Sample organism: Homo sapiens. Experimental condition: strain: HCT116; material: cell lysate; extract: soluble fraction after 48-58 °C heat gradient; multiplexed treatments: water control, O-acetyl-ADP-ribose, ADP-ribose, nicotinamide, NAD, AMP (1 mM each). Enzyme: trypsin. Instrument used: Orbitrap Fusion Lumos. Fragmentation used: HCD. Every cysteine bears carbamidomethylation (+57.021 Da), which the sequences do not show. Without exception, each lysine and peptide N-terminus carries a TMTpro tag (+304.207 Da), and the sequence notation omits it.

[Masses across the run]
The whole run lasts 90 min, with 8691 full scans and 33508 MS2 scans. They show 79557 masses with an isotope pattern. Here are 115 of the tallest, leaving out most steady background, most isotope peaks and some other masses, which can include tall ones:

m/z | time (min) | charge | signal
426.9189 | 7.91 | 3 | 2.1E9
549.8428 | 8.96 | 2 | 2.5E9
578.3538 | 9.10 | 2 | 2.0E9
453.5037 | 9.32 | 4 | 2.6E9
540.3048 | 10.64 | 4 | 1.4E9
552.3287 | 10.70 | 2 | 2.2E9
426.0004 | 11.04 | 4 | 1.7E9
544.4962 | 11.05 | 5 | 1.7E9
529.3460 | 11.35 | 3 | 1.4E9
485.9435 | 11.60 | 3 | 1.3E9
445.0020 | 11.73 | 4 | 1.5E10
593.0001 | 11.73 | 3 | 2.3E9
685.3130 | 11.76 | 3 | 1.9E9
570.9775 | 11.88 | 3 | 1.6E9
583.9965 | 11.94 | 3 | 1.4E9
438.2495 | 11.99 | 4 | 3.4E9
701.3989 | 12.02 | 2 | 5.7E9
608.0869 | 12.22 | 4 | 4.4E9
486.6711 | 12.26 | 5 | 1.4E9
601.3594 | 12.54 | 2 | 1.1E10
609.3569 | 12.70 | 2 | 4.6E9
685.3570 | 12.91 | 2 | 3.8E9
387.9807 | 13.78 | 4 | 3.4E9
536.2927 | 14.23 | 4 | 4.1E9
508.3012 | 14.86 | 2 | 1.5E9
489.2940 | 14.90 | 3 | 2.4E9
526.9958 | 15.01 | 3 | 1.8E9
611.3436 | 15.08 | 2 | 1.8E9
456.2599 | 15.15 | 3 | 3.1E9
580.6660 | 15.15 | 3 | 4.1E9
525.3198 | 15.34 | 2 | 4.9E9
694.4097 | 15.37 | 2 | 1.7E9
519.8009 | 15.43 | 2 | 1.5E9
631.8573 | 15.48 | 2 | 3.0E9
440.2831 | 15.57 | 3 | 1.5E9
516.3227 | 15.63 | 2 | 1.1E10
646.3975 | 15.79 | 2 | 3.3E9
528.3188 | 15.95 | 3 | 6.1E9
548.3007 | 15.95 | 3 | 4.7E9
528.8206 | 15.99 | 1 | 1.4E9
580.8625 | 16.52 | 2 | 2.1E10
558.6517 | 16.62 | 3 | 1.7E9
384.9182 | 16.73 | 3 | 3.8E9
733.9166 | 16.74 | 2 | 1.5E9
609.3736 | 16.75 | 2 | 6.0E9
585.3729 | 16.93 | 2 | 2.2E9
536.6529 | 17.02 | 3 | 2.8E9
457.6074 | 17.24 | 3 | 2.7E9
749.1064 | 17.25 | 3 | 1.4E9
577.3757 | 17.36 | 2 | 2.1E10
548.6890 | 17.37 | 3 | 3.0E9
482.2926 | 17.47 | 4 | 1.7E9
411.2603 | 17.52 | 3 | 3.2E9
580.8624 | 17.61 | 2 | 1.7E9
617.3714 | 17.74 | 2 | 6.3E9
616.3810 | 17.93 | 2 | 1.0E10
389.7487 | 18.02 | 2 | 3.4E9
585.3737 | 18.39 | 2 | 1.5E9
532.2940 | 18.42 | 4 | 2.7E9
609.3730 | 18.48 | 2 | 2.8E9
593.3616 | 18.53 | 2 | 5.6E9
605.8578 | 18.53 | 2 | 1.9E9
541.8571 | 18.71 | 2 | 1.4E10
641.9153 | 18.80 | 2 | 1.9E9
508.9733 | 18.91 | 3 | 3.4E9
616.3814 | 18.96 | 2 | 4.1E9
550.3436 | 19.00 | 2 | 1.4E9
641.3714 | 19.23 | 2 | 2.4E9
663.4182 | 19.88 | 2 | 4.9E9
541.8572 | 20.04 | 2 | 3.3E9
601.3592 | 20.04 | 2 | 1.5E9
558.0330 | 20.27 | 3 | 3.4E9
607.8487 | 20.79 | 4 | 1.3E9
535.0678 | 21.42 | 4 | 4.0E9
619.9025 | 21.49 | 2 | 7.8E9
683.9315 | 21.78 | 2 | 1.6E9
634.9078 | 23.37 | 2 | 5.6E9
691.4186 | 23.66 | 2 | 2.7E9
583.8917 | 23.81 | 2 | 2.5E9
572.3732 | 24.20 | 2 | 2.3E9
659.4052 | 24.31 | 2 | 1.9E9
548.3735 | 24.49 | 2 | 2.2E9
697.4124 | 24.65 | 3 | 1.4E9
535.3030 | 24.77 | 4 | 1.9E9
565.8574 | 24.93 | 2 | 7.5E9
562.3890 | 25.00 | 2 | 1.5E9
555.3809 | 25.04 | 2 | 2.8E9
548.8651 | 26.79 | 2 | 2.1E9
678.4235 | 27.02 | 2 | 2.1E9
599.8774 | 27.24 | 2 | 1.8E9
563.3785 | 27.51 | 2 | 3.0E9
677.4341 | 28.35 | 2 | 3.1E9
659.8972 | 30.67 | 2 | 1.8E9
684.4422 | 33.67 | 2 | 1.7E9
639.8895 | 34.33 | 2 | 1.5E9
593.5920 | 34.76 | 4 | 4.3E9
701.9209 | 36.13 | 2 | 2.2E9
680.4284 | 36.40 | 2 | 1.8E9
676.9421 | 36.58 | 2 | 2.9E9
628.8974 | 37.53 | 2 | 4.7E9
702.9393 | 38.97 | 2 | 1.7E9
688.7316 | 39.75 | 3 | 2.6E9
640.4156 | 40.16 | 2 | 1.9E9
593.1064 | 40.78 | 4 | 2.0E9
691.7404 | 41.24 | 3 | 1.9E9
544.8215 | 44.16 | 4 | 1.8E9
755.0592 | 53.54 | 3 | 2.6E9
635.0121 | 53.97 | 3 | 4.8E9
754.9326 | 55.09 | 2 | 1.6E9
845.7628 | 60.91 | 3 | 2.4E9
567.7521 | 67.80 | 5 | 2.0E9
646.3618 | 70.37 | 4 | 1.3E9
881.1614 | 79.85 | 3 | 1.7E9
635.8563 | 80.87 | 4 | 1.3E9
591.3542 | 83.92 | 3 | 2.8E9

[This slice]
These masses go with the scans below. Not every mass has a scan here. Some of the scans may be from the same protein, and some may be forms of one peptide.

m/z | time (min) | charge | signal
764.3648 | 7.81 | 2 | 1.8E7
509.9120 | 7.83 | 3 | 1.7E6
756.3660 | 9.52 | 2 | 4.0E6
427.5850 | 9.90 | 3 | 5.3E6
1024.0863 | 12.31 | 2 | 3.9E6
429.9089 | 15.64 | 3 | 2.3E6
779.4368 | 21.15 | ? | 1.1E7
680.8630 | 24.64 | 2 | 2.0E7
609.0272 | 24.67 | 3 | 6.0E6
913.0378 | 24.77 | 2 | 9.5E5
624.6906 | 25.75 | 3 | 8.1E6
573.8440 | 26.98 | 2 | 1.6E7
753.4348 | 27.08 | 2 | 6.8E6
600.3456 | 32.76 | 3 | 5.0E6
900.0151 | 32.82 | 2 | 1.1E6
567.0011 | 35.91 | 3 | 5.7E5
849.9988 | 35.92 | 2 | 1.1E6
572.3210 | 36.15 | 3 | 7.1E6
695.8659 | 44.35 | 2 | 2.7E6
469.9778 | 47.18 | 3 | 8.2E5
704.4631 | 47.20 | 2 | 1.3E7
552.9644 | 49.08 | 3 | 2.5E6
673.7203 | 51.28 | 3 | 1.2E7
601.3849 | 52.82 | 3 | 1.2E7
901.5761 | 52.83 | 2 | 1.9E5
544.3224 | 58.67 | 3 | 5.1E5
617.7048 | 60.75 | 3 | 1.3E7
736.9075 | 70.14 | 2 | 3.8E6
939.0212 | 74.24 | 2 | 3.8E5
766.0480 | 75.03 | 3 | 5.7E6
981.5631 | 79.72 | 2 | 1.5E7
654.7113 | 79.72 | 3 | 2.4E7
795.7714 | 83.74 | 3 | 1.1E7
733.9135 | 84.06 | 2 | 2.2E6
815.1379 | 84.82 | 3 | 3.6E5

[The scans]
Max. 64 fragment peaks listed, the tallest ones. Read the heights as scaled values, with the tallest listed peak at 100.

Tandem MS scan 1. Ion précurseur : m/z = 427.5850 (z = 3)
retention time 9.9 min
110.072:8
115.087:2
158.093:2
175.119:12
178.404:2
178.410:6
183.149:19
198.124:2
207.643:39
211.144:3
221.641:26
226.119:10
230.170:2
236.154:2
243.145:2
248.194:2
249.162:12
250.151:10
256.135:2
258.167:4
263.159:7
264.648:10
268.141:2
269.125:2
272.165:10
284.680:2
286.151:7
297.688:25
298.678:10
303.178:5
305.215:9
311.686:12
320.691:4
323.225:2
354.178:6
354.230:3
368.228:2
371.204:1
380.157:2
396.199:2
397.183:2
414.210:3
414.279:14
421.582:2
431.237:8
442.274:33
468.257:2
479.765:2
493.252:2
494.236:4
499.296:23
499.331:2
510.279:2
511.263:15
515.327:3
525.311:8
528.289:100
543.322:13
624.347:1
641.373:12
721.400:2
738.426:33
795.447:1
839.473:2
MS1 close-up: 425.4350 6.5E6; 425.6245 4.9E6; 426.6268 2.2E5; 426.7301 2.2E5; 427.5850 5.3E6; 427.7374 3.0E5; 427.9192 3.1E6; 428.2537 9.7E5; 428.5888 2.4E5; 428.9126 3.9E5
Fragment matches: 110.072 Imm-H, 158.093 y1-NH3, 175.119 y1, 183.149 internal PL-CO, 198.124 internal PQ-CO, 211.144 internal PL, 221.641 b1 2+, 226.119 internal PQ, 256.135 y4-NH3 2+, 263.159 b2-H2O 2+, 264.648 y4 2+, 272.165 b2 2+, 286.151 y2-NH3, 303.178 y2, 305.215 tag ion, 311.686 b3-H2O 2+, 320.691 b3 2+, 354.178 internal PQQ, 368.228 b4-H2O 2+, 414.210 y3-NH3, 414.279 a1, 421.582 precursor-H2O 3+, 431.237 y3, 442.274 b1, 510.279 y4-H2O, 511.263 y4-NH3, 515.327 a2, 525.311 b2-H2O, 528.289 y4, 543.322 b2, 624.347 y5-NH3, 641.373 y5, 721.400 y6-NH3, 738.426 y6, 839.473 y7
Proposed sequence: HTPLPQQR
Confidence: firm
Runners-up: nothing close
Protein: Telomere length regulation protein TEL2 homolog (TELO2, Q9Y4R8)

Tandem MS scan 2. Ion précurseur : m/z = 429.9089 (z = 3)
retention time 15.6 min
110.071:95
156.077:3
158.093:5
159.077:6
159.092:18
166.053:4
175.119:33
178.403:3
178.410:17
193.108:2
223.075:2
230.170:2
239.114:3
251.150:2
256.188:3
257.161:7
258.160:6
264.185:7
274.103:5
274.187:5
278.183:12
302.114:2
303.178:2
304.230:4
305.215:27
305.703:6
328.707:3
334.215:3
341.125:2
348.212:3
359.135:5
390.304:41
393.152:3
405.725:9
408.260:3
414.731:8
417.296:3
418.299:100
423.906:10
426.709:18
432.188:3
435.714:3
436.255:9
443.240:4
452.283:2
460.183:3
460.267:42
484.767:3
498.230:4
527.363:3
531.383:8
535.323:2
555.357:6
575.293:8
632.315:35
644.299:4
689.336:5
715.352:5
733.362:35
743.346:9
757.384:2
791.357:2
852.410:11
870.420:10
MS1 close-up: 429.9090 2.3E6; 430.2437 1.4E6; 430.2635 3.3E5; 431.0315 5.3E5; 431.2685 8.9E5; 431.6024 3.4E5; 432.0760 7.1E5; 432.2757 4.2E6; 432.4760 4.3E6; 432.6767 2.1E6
Fragment matches: 110.071 Imm-H, 158.093 y1-NH3, 159.077 internal TG, 159.092 Imm-W, 175.119 y1, 239.114 internal HT, 257.161 y2-NH3, 274.103 internal TGD, 274.187 y2, 278.183 b2 2+, 302.114 internal DW, 305.215 tag ion, 328.707 b3 2+, 348.212 b4-H2O 2+, 359.135 internal GDW, 390.304 a1, 405.725 b5-H2O 2+, 414.731 b5 2+, 418.299 b1, 423.906 precursor-H2O 3+, 426.709 y7-H2O 2+, 435.714 y7 2+, 443.240 y3-NH3, 460.183 internal TGDW, 460.267 y3, 527.363 a2, 555.357 b2, 575.293 y4, 632.315 y5, 715.352 y6-H2O, 733.362 y6, 852.410 y7-H2O, 870.420 y7
Proposed sequence: IHTGDWVR
Confidence: firm
Runners-up: nothing close
Protein: ER degradation-enhancing alpha-mannosidase-like protein 3 (EDEM3, Q9BZQ6)

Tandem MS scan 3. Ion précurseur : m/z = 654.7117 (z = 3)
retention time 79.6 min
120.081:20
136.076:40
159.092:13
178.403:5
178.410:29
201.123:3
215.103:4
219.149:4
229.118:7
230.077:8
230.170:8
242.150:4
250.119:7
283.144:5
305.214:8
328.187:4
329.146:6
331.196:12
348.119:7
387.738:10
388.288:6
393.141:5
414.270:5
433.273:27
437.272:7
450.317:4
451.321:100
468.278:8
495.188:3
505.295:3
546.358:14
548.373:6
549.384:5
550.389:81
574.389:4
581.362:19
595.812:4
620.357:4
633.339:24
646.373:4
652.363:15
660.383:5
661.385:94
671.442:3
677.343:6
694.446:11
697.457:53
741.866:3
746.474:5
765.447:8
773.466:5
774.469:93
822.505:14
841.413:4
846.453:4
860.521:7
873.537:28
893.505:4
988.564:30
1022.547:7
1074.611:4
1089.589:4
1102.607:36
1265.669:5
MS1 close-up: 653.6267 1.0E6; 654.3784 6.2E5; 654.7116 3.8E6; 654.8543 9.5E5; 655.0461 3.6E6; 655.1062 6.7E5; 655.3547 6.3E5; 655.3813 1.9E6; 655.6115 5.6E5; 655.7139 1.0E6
Fragment matches: 120.081 Imm-F, 136.076 Imm-Y, 201.123 internal ID-CO, 215.103 internal VD, 229.118 internal ID, 230.077 internal DN, 305.214 tag ion, 328.187 internal DLV, 329.146 internal VDN, 393.141 internal DNY, 433.273 b1, 451.321 y1, 546.358 b2, 550.389 y2, 661.385 b3, 697.457 y3, 746.474 a4, 774.469 b4, 860.521 y4, 873.537 b5, 988.564 b6, 1074.611 a7, 1089.589 y6, 1102.607 b7, 1265.669 b8
Proposed sequence: QIDLVDNYFVK
Confidence: firm
Runners-up: nothing close
Protein: E3 ubiquitin-protein ligase TRIM33 (TRIM33, Q9UPN9)

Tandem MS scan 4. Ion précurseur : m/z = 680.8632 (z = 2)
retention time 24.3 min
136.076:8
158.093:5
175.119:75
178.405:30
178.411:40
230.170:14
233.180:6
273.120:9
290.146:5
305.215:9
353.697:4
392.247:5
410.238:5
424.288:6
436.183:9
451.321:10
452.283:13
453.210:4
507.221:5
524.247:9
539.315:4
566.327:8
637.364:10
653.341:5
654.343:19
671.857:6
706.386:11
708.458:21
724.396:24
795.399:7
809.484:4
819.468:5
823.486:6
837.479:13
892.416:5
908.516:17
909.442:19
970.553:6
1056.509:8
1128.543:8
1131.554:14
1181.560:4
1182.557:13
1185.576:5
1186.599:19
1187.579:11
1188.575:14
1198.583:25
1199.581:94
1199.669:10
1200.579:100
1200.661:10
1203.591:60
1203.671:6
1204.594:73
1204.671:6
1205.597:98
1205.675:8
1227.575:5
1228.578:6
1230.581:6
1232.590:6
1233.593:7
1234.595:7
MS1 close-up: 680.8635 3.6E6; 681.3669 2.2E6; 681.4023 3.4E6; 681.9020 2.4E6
Fragment matches: 136.076 Imm-Y, 158.093 y1-NH3, 175.119 y1, 273.120 y2-NH3, 290.146 y2, 305.215 tag ion, 424.288 a1, 436.183 y3-NH3, 452.283 b1, 453.210 y3, 507.221 y4-NH3, 524.247 y4, 566.327 b2, 637.364 b3, 671.857 precursor-H2O 2+, 706.386 b4-H2O, 724.396 b4, 795.399 y7, 809.484 a5, 819.468 b5-H2O, 837.479 b5, 892.416 y8-NH3, 908.516 b6, 909.442 y8, 1186.599 b8
Proposed sequence: FNASIAYDR
Confidence: firm
Runners-up: nothing close
Protein: Argininosuccinate lyase (ASL, P04424)

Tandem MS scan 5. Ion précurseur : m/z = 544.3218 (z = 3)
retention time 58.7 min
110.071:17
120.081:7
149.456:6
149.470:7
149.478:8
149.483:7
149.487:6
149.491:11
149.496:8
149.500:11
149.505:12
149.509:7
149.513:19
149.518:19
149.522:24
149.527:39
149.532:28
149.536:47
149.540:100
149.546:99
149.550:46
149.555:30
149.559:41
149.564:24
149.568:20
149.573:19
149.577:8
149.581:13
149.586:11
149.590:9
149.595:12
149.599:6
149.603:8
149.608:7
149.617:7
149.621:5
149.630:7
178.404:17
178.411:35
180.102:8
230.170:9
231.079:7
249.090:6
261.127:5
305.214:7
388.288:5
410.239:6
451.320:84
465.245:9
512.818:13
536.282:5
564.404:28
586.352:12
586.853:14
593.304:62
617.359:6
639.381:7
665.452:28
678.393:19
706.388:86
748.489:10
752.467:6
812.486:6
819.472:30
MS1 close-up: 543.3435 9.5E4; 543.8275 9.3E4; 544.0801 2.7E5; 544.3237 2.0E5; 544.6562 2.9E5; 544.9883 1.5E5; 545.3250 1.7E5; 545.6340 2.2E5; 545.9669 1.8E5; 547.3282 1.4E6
Fragment matches: 305.214 tag ion, 451.320 y1, 465.245 b1, 536.282 b2, 564.404 y2, 593.304 b3, 665.452 y3, 678.393 a4, 706.388 b4, 748.489 y4-CH4SO, 812.486 y4, 819.472 b5
Proposed sequence: CAGLLM[Oxidation]TLK
Confidence: firm
Runners-up: nothing close
Protein: Argininosuccinate lyase (ASL, P04424)

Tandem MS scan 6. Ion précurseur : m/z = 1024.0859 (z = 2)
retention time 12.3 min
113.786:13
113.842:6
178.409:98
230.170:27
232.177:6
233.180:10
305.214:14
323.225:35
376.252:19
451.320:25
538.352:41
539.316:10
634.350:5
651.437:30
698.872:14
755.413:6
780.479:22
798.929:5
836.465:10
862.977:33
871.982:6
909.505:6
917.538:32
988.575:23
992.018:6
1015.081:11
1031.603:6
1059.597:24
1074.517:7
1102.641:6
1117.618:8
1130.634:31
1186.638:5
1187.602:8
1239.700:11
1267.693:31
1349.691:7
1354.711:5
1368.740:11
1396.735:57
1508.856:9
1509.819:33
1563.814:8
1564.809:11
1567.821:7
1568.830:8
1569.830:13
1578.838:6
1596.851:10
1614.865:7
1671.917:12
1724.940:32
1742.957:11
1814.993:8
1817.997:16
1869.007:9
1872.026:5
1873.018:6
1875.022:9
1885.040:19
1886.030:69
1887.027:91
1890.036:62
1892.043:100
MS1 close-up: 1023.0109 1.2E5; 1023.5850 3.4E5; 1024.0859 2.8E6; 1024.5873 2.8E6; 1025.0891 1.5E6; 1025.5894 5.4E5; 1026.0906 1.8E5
Fragment matches: -
Proposed sequence: unidentified

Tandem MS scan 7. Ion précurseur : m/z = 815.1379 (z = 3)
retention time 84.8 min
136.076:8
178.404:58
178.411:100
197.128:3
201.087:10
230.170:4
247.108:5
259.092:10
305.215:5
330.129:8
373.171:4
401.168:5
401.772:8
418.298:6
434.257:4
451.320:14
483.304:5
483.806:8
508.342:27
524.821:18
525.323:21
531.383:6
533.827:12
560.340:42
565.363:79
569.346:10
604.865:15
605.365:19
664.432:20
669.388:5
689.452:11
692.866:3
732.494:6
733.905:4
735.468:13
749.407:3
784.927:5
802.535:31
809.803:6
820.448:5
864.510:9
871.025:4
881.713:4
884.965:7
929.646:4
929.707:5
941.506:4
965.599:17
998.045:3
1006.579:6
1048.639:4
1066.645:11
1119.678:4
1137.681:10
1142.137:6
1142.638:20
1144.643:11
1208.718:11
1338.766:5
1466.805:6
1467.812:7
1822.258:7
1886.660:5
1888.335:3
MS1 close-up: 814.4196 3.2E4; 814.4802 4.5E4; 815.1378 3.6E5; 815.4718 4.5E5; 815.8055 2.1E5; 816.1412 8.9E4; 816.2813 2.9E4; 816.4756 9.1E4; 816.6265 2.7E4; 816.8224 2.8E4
Fragment matches: 136.076 Imm-Y, 305.215 tag ion, 330.129 internal AEE, 373.171 internal TAAE, 401.168 internal AAEE, 418.298 b1, 451.320 y1, 508.342 y2, 531.383 b2, 565.363 y3, 664.432 y4, 689.452 b4, 735.468 y5, 802.535 b5, 864.510 y6, 965.599 b6, 1048.639 b7-H2O, 1066.645 b7, 1119.678 b8-H2O, 1137.681 b8, 1208.718 b9, 1466.805 b11, 1467.812 b11 isotope
Proposed sequence: LLGTIYTAAEEIEAVGGK
Confidence: firm
Runners-up: nothing close
Protein: Hydroxysteroid dehydrogenase-like protein 2 (HSDL2, Q6YN16)

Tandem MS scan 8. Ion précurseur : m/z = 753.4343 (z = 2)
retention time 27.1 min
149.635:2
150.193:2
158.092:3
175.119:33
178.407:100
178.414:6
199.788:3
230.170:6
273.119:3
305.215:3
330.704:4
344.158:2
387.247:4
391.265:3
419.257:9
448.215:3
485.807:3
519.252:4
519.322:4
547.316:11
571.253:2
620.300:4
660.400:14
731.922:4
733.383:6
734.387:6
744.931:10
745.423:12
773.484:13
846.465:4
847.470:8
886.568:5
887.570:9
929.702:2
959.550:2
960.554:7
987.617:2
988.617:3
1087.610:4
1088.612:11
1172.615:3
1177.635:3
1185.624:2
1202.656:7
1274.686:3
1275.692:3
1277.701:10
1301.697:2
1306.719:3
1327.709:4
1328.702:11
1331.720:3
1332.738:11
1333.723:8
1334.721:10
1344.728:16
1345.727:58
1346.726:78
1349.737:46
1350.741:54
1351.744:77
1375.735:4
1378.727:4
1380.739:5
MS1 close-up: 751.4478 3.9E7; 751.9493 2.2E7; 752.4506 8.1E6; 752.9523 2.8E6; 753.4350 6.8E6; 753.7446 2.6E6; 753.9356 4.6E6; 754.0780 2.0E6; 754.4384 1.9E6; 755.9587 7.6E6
Fragment matches: 158.092 y1-NH3, 175.119 y1, 273.119 y2-NH3, 305.215 tag ion, 344.158 y3-NH3, 391.265 a1, 419.257 b1, 448.215 y4, 519.252 y5, 519.322 a2, 547.316 b2, 620.300 y6, 660.400 b3, 733.383 y7, 773.484 b4, 846.465 y8, 886.568 b5, 959.550 y9, 987.617 b6, 1087.610 y10
Proposed sequence: NQLILTASADR
Confidence: firm
Runners-up: nothing close
Protein: WD repeat-containing protein 41 (WDR41, Q9HAD4)

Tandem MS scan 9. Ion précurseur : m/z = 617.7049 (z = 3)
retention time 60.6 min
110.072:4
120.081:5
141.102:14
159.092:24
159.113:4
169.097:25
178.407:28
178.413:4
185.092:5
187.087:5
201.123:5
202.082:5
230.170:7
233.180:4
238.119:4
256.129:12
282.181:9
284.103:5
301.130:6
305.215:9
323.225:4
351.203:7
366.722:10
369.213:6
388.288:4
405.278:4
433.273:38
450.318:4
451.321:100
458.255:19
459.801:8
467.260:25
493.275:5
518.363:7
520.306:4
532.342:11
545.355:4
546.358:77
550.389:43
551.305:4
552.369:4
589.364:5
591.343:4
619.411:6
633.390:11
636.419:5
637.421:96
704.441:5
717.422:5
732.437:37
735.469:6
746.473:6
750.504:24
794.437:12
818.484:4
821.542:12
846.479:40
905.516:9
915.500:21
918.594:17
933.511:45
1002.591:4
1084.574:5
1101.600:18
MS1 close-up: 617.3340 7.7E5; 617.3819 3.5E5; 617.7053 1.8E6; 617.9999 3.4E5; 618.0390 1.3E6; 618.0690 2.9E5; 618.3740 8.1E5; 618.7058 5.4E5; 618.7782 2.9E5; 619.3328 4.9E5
Fragment matches: 141.102 internal PA-CO, 159.092 Imm-W, 169.097 internal PA, 185.092 internal SP, 201.123 internal IS, 202.082 internal NS, 238.119 internal SPA-H2O, 256.129 internal SPA, 282.181 internal PAI, 301.130 internal WN, 305.215 tag ion, 369.213 internal SPAI, 405.278 a1, 433.273 b1, 451.321 y1, 459.801 y6 2+, 518.363 a2, 546.358 b2, 550.389 y2, 619.411 y3-H2O, 637.421 y3, 704.441 a3, 732.437 b3, 750.504 y4, 818.484 a4, 821.542 y5, 846.479 b4, 905.516 a5, 915.500 b5-H2O, 918.594 y6, 933.511 b5, 1084.574 b7-NH3, 1101.600 b7
Proposed sequence: QIWNSPAISVK
Confidence: firm
Runners-up: nothing close
Protein: Ribosomal oxygenase 2 (RIOX2, Q8IUF8)

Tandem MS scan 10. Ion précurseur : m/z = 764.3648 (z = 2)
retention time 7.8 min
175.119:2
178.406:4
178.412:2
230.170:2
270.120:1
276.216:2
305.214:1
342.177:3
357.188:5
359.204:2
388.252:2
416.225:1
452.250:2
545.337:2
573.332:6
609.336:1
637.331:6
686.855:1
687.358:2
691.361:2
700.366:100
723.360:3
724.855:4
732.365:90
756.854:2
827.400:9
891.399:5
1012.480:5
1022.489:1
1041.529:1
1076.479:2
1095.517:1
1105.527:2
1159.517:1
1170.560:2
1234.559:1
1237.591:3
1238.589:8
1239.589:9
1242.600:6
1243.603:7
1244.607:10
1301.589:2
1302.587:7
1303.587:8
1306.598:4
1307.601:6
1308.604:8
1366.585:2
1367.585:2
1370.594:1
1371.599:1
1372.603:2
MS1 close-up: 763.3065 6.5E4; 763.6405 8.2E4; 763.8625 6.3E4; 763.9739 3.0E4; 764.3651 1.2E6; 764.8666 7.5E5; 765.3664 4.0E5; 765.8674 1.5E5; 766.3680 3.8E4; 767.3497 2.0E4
Fragment matches: 175.119 y1, 305.214 tag ion, 342.177 y3-NH3, 359.204 y3, 452.250 b1, 573.332 b3-CH4SO, 609.336 a3, 637.331 b3, 732.365 precursor-CH4SO 2+, 827.400 y9-CH4SO, 891.399 y9, 1012.480 y11-CH4SO, 1022.489 b8, 1076.479 y11, 1105.527 b9-CH4SO
Proposed sequence: M[Oxidation]GQPGSGSM[Oxidation]PSR
Confidence: good
Runners-up: nothing close
Protein: Ataxin-2 (ATXN2, Q99700)

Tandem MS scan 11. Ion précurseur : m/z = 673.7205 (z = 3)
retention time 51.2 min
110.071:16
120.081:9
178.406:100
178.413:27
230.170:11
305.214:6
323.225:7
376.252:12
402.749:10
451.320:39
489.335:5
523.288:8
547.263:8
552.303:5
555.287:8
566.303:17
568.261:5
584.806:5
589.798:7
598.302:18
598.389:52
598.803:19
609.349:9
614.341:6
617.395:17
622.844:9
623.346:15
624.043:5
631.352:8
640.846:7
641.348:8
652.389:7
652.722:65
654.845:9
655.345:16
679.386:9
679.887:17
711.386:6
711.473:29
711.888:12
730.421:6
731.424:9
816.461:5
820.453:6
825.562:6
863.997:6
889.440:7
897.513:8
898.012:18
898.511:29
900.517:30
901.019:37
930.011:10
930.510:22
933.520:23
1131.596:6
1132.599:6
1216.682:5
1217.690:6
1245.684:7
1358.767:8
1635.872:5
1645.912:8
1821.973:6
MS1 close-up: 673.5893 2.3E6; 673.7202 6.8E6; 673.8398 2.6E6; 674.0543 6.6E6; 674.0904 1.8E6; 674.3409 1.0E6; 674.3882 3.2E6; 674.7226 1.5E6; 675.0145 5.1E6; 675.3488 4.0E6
Fragment matches: 120.081 Imm-F, 305.214 tag ion, 451.320 y1, 598.302 b7 2+, 598.389 y2, 598.803 b7 2+ isotope, 652.389 precursor-CH4SO 3+, 654.845 b8 2+, 711.386 b9 2+, 711.473 y3, 1131.596 b7-CH4SO, 1132.599 b7-CH4SO isotope
Proposed sequence: REEIM[Oxidation]ESILFK
Confidence: good
Runners-up: nothing close
Protein: Ataxin-2 (ATXN2, Q99700)

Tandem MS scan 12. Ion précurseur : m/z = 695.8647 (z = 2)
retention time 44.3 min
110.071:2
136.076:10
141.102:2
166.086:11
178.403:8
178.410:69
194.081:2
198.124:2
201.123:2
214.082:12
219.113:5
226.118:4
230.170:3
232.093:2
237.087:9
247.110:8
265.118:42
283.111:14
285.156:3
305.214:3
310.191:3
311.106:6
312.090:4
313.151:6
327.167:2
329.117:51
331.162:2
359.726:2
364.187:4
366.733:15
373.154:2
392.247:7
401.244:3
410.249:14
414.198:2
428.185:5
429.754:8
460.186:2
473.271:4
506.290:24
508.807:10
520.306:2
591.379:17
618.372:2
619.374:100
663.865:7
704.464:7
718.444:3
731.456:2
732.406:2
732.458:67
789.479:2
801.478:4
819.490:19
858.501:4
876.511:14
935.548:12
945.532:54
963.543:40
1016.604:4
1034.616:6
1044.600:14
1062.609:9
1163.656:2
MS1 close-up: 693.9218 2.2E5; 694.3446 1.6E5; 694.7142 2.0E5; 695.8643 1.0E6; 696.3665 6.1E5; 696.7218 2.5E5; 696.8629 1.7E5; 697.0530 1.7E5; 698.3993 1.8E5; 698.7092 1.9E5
Fragment matches: 136.076 Imm-Y, 201.123 internal IS, 214.082 internal SGS-H2O, 232.093 internal SGS, 247.110 internal VM[Oxidation], 265.118 y2-CH4SO, 305.214 tag ion, 311.106 y2-H2O, 329.117 y2, 331.162 internal SGSV, 364.187 y3-CH4SO, 392.247 b1, 428.185 y3, 506.290 b2, 591.379 a3, 619.374 b3, 663.865 precursor-CH4SO 2+, 704.464 a4, 732.458 b4, 801.478 b5-H2O, 819.490 b5, 858.501 b6-H2O, 876.511 b6, 935.548 a7, 945.532 b7-H2O, 963.543 b7, 1034.616 a8, 1044.600 b8-H2O, 1062.609 b8
Proposed sequence: SNLISGSVM[Oxidation]Y
Confidence: firm
Runners-up: nothing close
Protein: Prenylcysteine oxidase 1 (PCYOX1, Q9UHG3)

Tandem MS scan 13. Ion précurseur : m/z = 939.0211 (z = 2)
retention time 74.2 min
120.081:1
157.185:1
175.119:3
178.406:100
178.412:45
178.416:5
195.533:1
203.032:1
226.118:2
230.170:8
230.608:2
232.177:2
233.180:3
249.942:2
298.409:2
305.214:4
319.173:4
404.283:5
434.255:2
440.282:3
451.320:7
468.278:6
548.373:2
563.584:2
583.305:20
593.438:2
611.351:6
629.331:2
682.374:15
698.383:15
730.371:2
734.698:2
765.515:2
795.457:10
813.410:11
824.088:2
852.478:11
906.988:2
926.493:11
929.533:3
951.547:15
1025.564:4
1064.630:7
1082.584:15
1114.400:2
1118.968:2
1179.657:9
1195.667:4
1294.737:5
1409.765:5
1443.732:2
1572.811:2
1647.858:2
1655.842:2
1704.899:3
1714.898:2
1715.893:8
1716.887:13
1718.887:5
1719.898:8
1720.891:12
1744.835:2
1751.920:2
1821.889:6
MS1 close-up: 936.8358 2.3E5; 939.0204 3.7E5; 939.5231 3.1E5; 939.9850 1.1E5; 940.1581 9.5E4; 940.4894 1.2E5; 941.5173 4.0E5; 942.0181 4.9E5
Fragment matches: 305.214 tag ion, 440.282 a1, 451.320 y1, 468.278 b1, 583.305 b2, 611.351 y2, 682.374 b3, 698.383 y3, 795.457 b4, 813.410 y4, 852.478 b5, 926.493 y5, 951.547 b6, 1025.564 y6, 1064.630 b7, 1082.584 y7, 1179.657 b8, 1195.667 y8, 1294.737 y9, 1409.765 y10
Proposed sequence: YDVLGVIDSCK
Confidence: firm
Runners-up: nothing close
Protein: Membrane-associated guanylate kinase, WW and PDZ domain-containing protein 1 (MAGI1, Q96QZ7)

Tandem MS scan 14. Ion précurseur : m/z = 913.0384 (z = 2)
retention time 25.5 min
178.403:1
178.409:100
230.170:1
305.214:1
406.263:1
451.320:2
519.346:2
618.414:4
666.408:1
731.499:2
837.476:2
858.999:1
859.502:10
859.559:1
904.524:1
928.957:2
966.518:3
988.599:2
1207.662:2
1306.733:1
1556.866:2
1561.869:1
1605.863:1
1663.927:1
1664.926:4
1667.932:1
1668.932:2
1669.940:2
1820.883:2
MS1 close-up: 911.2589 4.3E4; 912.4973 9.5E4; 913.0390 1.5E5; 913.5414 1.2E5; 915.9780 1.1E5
Fragment matches: 305.214 tag ion, 406.263 b1, 451.320 y1, 519.346 b2, 618.414 b3, 666.408 y3, 731.499 b4, 837.476 y5, 859.559 b5, 904.524 precursor-NH3 2+, 966.518 y6, 988.599 b6, 1207.662 y8, 1306.733 y9
Proposed sequence: TIVLQEGNSQK
Confidence: good
Runners-up: nothing close
Protein: Kinetochore protein Nuf2 (NUF2, Q9BZD4)

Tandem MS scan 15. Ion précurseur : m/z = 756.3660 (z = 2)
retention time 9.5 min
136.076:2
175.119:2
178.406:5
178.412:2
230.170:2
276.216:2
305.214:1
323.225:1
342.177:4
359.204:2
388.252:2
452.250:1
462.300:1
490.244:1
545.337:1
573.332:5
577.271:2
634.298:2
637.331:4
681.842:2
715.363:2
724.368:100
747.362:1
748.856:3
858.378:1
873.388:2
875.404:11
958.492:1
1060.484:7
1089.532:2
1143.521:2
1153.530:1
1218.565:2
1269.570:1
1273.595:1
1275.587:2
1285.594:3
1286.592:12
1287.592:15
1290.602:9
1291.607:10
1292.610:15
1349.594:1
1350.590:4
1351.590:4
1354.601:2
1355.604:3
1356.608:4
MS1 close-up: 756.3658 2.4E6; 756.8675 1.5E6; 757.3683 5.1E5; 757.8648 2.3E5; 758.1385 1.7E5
Relative to scan 10, the neutral mass is about 16.00 Da lighter. Shared peaks include that scan's b1, b3, y1 and y3. Shifted by that mass: scan 10's y9 to 875.404, y11 to 1060.484.
Fragment matches: 175.119 y1, 305.214 tag ion, 342.177 y3-NH3, 359.204 y3, 452.250 b1, 490.244 y4, 573.332 b3-CH4SO, 577.271 y5, 634.298 y6, 637.331 b3, 724.368 precursor-CH4SO 2+, 747.362 precursor-H2O 2+, 858.378 y9-NH3, 875.404 y9, 958.492 b8-CH4SO, 1060.484 y11, 1089.532 b9-CH4SO, 1153.530 b9
Proposed sequence: M[Oxidation]GQPGSGSMPSR
Confidence: firm
Runners-up: nothing close
Protein: Ataxin-2 (ATXN2, Q99700)

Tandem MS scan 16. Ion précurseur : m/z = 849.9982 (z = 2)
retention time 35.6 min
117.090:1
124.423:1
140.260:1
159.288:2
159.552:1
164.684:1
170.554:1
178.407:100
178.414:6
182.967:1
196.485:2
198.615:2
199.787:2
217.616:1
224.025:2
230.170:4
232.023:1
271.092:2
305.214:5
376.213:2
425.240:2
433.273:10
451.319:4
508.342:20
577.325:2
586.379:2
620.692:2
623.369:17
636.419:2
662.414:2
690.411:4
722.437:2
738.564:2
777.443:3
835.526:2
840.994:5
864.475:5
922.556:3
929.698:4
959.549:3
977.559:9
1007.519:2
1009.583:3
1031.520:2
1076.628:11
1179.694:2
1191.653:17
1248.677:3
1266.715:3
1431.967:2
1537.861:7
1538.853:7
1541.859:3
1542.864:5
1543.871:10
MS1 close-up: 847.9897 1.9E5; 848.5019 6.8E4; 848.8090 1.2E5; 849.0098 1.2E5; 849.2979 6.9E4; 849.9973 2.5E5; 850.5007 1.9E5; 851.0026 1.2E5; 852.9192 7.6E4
Fragment matches: 305.214 tag ion, 433.273 b1, 451.319 y1, 508.342 y2, 577.325 b3, 623.369 y3, 662.414 a4, 690.411 b4, 722.437 y4, 777.443 b5, 835.526 y5, 840.994 precursor-H2O 2+, 864.475 b6, 922.556 y6, 959.549 b7-H2O, 977.559 b7, 1009.583 y7, 1076.628 b8, 1179.694 y9, 1191.653 b9, 1248.677 b10, 1266.715 y10
Proposed sequence: QSGLSSLVN[Deamidated]GK
Confidence: firm
Runners-up: nothing close
Protein: E3 ubiquitin-protein ligase TRIM33 (TRIM33, Q9UPN9)

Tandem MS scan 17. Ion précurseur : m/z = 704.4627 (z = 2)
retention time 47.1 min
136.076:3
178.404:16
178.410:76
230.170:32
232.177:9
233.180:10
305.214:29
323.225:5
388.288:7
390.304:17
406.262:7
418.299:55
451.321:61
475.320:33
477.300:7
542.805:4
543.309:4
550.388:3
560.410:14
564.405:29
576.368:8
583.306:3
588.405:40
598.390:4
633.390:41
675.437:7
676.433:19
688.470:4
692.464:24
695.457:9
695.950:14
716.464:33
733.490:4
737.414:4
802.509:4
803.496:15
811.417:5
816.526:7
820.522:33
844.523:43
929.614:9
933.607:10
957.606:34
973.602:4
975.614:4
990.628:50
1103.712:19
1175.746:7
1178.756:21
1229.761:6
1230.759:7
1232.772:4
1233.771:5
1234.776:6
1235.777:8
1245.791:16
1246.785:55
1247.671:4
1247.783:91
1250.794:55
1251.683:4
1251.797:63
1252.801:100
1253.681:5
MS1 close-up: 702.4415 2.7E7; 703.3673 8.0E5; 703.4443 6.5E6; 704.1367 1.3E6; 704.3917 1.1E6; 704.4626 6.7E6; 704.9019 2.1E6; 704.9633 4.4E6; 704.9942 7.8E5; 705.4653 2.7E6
Fragment matches: 305.214 tag ion, 390.304 a1, 418.299 b1, 451.321 y1, 475.320 b2, 560.410 a3, 564.405 y2, 588.405 b3, 675.437 y3-NH3, 688.470 a4, 692.464 y3, 695.457 precursor-H2O 2+, 695.950 precursor-NH3 2+, 716.464 b4, 802.509 y4-H2O, 803.496 y4-NH3, 816.526 a5, 820.522 y4, 844.523 b5, 929.614 a6, 933.607 y5, 957.606 b6, 973.602 y6-NH3, 990.628 y6
Proposed sequence: LGIQQLK
Confidence: firm
Runners-up: nothing close
Protein: Kinetochore protein Nuf2 (NUF2, Q9BZD4)

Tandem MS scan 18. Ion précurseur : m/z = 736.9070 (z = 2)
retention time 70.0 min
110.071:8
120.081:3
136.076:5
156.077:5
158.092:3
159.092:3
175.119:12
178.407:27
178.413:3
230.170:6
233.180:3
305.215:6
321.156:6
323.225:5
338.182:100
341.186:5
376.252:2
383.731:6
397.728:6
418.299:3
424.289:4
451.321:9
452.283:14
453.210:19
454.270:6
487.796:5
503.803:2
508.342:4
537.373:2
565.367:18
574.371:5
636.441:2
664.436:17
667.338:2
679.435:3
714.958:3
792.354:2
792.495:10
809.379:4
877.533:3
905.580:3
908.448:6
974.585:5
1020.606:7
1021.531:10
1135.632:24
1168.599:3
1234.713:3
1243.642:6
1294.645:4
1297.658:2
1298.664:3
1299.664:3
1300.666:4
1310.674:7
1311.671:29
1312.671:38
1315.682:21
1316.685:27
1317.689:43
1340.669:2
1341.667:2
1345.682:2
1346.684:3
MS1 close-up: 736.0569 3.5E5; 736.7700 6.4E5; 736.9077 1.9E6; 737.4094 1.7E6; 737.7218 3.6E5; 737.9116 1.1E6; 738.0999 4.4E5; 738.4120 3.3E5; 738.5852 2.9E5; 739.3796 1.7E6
Fragment matches: 120.081 Imm-F, 136.076 Imm-Y, 158.092 y1-NH3, 175.119 y1, 305.215 tag ion, 321.156 y2-NH3, 338.182 y2, 424.289 a1, 452.283 b1, 453.210 y3, 537.373 a2, 565.367 b2, 636.441 a3, 664.436 b3, 792.354 y6-NH3, 792.495 b4, 809.379 y6, 905.580 b5, 908.448 y7, 1020.606 b6, 1021.531 y8, 1135.632 b7
Proposed sequence: FLVQLDDYR
Confidence: firm
Runners-up: nothing close
Protein: WD repeat-containing protein 41 (WDR41, Q9HAD4)

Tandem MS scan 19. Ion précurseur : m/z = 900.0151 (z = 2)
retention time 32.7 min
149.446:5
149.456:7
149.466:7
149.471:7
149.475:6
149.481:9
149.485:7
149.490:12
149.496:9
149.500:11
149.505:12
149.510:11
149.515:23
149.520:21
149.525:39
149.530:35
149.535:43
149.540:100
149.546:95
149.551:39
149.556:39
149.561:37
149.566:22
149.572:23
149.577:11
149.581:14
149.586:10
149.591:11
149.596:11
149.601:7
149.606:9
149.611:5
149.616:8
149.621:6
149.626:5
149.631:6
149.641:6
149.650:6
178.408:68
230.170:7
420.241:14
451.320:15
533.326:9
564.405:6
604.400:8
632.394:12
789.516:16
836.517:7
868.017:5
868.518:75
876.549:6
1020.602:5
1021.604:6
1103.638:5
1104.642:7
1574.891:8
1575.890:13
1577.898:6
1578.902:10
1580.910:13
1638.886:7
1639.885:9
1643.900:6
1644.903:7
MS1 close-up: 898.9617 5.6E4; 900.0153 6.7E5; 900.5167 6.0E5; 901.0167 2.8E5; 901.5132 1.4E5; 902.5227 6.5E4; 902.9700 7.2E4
Fragment matches: 420.241 b1, 451.320 y1, 533.326 b2, 564.405 y2, 604.400 a3, 632.394 b3, 789.516 y4, 868.017 precursor-CH4SO 2+, 876.549 y5, 1020.602 y7, 1021.604 y7 isotope, 1103.638 y8-CH4SO, 1104.642 y8-CH4SO isotope
Proposed sequence: DLVM[Oxidation]GSSPQLK
Confidence: good
Runners-up: nothing close
Protein: Ankyrin repeat domain-containing protein SOWAHC (SOWAHC, Q53LP3)

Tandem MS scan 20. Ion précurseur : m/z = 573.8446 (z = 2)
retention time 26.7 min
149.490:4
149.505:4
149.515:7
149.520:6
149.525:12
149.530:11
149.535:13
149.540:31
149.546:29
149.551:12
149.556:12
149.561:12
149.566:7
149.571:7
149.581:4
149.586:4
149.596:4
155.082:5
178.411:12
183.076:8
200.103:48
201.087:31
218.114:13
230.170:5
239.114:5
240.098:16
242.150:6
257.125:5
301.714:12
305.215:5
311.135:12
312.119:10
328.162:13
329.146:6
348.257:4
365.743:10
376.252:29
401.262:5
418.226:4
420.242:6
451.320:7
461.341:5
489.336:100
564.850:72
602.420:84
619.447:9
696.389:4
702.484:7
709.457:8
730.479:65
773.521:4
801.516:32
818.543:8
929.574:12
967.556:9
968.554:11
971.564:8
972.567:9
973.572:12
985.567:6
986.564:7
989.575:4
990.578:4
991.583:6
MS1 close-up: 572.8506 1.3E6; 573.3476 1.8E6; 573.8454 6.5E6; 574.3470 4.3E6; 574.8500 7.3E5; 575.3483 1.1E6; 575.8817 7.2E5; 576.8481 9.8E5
Fragment matches: 200.103 y2-H2O, 201.087 y2-NH3, 218.114 y2, 242.150 internal LQ, 257.125 internal QQ, 305.215 tag ion, 328.162 y3-H2O, 329.146 y3-NH3, 348.257 a1, 376.252 b1, 461.341 a2, 489.336 b2, 602.420 b3, 702.484 a4, 730.479 b4, 773.521 a5, 801.516 b5, 929.574 b6
Proposed sequence: ALLQAQQA
Confidence: firm
Runners-up: nothing close
Protein: Argininosuccinate lyase (ASL, P04424)

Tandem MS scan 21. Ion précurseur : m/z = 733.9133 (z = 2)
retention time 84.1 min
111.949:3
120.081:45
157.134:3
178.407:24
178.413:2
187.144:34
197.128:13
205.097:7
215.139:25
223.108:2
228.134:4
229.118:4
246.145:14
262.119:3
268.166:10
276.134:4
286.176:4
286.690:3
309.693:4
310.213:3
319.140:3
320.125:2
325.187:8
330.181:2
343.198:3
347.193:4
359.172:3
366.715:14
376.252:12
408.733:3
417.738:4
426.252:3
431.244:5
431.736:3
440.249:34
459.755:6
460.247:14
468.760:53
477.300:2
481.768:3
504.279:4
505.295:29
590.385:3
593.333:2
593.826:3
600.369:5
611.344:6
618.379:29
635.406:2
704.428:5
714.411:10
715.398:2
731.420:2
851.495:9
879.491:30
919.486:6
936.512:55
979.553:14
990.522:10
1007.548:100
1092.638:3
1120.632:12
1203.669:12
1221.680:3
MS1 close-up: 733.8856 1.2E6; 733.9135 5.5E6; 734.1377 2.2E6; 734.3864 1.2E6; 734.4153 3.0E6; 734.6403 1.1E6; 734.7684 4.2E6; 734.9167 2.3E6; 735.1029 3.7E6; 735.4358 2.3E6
Fragment matches: 120.081 Imm-F, 187.144 internal IT-CO, 197.128 internal IT-H2O, 205.097 internal FG, 215.139 internal IT, 228.134 y2-H2O, 229.118 y2-NH3, 246.145 y2, 262.119 internal NF, 268.166 internal AIT-H2O, 276.134 internal FGA, 286.176 internal AIT, 319.140 internal NFG, 343.198 internal GAIT, 347.193 y3, 376.252 b1, 477.300 a2, 505.295 b2, 590.385 a3, 600.369 b3-H2O, 618.379 b3, 714.411 b4-H2O, 715.398 b4-NH3, 851.495 a5, 879.491 b5, 919.486 b6-NH3, 936.512 b6, 979.553 a7, 990.522 b7-NH3, 1007.548 b7, 1092.638 a8, 1120.632 b8, 1203.669 b9-H2O, 1221.680 b9
Proposed sequence: AELNFGAITLN
Confidence: firm
Runners-up: nothing close
Protein: Argininosuccinate lyase (ASL, P04424)

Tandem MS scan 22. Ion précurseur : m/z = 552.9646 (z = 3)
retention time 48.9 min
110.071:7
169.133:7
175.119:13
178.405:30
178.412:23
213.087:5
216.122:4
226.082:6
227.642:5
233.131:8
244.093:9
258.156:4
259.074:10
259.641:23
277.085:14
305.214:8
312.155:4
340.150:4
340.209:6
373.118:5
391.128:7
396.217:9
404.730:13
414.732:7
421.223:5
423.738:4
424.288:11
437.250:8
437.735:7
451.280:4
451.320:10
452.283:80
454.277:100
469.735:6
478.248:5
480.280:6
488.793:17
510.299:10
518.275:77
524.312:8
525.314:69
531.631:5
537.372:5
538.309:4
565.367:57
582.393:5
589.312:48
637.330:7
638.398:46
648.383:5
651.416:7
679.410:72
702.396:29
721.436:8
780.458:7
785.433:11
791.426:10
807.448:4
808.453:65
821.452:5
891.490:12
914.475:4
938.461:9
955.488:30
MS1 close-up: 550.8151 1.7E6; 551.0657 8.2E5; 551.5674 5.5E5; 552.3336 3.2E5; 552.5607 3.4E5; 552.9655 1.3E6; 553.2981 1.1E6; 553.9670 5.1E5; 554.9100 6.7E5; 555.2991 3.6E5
Fragment matches: 175.119 y1, 226.082 internal NE-H2O, 227.642 y4-CH4SO 2+, 244.093 internal NE, 258.156 y2-CH4SO, 259.074 internal EM[Oxidation]-H2O, 259.641 y4 2+, 277.085 internal EM[Oxidation], 305.214 tag ion, 373.118 internal NEM[Oxidation]-H2O, 391.128 internal NEM[Oxidation], 421.223 y3, 424.288 a1, 452.283 b1, 454.277 y4-CH4SO, 518.275 y4, 525.314 y5-CH4SO, 531.631 precursor-CH4SO 3+, 537.372 a2, 565.367 b2, 589.312 y5, 638.398 y6-CH4SO, 651.416 a3, 679.410 b3, 702.396 y6, 780.458 a4, 785.433 y7-CH4SO, 791.426 b4-NH3, 808.453 b4, 891.490 b5-CH4SO, 914.475 y8-CH4SO, 938.461 b5-NH3, 955.488 b5
Proposed sequence: FLNEM[Oxidation]IAPVM[Oxidation]R
Confidence: firm
Runners-up: nothing close
Protein: Prenylcysteine oxidase 1 (PCYOX1, Q9UHG3)

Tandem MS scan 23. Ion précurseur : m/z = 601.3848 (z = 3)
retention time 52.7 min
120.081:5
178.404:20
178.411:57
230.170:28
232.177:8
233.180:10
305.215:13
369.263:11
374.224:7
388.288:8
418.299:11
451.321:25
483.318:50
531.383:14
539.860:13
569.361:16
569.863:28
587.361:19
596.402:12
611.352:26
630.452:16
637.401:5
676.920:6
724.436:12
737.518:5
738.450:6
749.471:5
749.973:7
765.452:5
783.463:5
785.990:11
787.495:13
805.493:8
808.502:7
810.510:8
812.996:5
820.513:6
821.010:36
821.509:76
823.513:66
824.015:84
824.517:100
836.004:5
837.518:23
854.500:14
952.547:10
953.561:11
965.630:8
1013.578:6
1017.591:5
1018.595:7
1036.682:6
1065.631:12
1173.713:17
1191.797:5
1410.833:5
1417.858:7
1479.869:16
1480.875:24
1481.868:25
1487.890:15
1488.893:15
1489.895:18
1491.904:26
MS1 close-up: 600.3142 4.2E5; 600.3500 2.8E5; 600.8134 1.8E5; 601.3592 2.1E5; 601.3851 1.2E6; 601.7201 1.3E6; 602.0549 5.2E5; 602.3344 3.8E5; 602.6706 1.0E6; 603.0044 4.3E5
Fragment matches: 305.215 tag ion, 369.263 b1 2+, 451.321 y1, 483.318 b3 2+, 539.860 b4 2+, 596.402 b5 2+, 611.352 y2, 724.436 y3, 737.518 b1, 837.518 y4, 952.547 y5, 965.630 b3, 1065.631 y6, 1191.797 b5
Proposed sequence: KLDLLCK
Confidence: firm
Runners-up: nothing close
Protein: WD repeat-containing protein 41 (WDR41, Q9HAD4)

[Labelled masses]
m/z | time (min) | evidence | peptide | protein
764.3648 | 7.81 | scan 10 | M[Oxidation]GQPGSGSM[Oxidation]PSR | ATXN2
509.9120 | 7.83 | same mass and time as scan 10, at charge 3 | M[Oxidation]GQPGSGSM[Oxidation]PSR | ATXN2
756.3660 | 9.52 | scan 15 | M[Oxidation]GQPGSGSMPSR | ATXN2
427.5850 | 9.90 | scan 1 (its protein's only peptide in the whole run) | HTPLPQQR | TELO2 (rests on one peptide)
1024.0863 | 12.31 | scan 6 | no label | -
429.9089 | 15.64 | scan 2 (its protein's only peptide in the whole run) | IHTGDWVR | EDEM3 (rests on one peptide)
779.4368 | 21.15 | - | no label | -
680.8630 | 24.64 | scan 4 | FNASIAYDR | ASL
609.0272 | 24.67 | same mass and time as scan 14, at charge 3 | TIVLQEGNSQK | NUF2
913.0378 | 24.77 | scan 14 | TIVLQEGNSQK | NUF2
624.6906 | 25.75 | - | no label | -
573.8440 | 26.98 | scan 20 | ALLQAQQA | ASL
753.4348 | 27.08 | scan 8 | NQLILTASADR | WDR41
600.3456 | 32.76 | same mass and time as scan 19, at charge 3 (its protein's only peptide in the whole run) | DLVM[Oxidation]GSSPQLK | SOWAHC (rests on one peptide)
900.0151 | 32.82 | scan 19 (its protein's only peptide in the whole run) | DLVM[Oxidation]GSSPQLK | SOWAHC (rests on one peptide)
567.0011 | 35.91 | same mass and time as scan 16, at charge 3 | QSGLSSLVN[Deamidated]GK | TRIM33
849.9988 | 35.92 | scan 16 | QSGLSSLVN[Deamidated]GK | TRIM33
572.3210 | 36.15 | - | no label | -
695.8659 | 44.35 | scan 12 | SNLISGSVM[Oxidation]Y | PCYOX1
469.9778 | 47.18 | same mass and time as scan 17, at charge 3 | LGIQQLK | NUF2
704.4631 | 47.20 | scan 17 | LGIQQLK | NUF2
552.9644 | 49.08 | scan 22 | FLNEM[Oxidation]IAPVM[Oxidation]R | PCYOX1
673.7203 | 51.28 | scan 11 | REEIM[Oxidation]ESILFK | ATXN2
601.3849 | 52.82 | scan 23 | KLDLLCK | WDR41
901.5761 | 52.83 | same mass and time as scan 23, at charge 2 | KLDLLCK | WDR41
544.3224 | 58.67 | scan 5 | CAGLLM[Oxidation]TLK | ASL
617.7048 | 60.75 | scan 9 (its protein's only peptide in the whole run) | QIWNSPAISVK | RIOX2 (rests on one peptide)
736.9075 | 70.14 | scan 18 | FLVQLDDYR | WDR41
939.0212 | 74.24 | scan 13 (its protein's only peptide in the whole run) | YDVLGVIDSCK | MAGI1 (rests on one peptide)
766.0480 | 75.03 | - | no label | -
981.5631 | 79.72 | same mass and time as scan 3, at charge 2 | QIDLVDNYFVK | TRIM33
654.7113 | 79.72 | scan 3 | QIDLVDNYFVK | TRIM33
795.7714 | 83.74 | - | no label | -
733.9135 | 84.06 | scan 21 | AELNFGAITLN | ASL
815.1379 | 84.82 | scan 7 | LLGTIYTAAEEIEAVGGK | HSDL2

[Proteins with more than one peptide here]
- Scans 3 and 16: 2 peptides of E3 ubiquitin-protein ligase TRIM33 (TRIM33, Q9UPN9). These scans cover residues 190-200 and 851-861 of its 1127 residues.
- Scans 4, 5, 20 and 21: 4 peptides of Argininosuccinate lyase (ASL, P04424). These scans cover residues 24-32, 218-228, 307-315 and 457-464 of its 464 residues.
- Scans 8, 18 and 23: 3 peptides of WD repeat-containing protein 41 (WDR41, Q9HAD4). These scans cover residues 48-56, 103-113 and 161-167 of its 459 residues.
- Scans 10, 11 and 15: 2 peptides of Ataxin-2 (ATXN2, Q99700). These scans cover residues 321-331 and 516-527 of its 1313 residues.
- Scans 12 and 22: 2 peptides of Prenylcysteine oxidase 1 (PCYOX1, Q9UHG3). These scans cover residues 212-222 and 267-276 of its 505 residues.
- Scans 14 and 17: 2 peptides of Kinetochore protein Nuf2 (NUF2, Q9BZD4). These scans cover residues 202-212 and 403-409 of its 464 residues.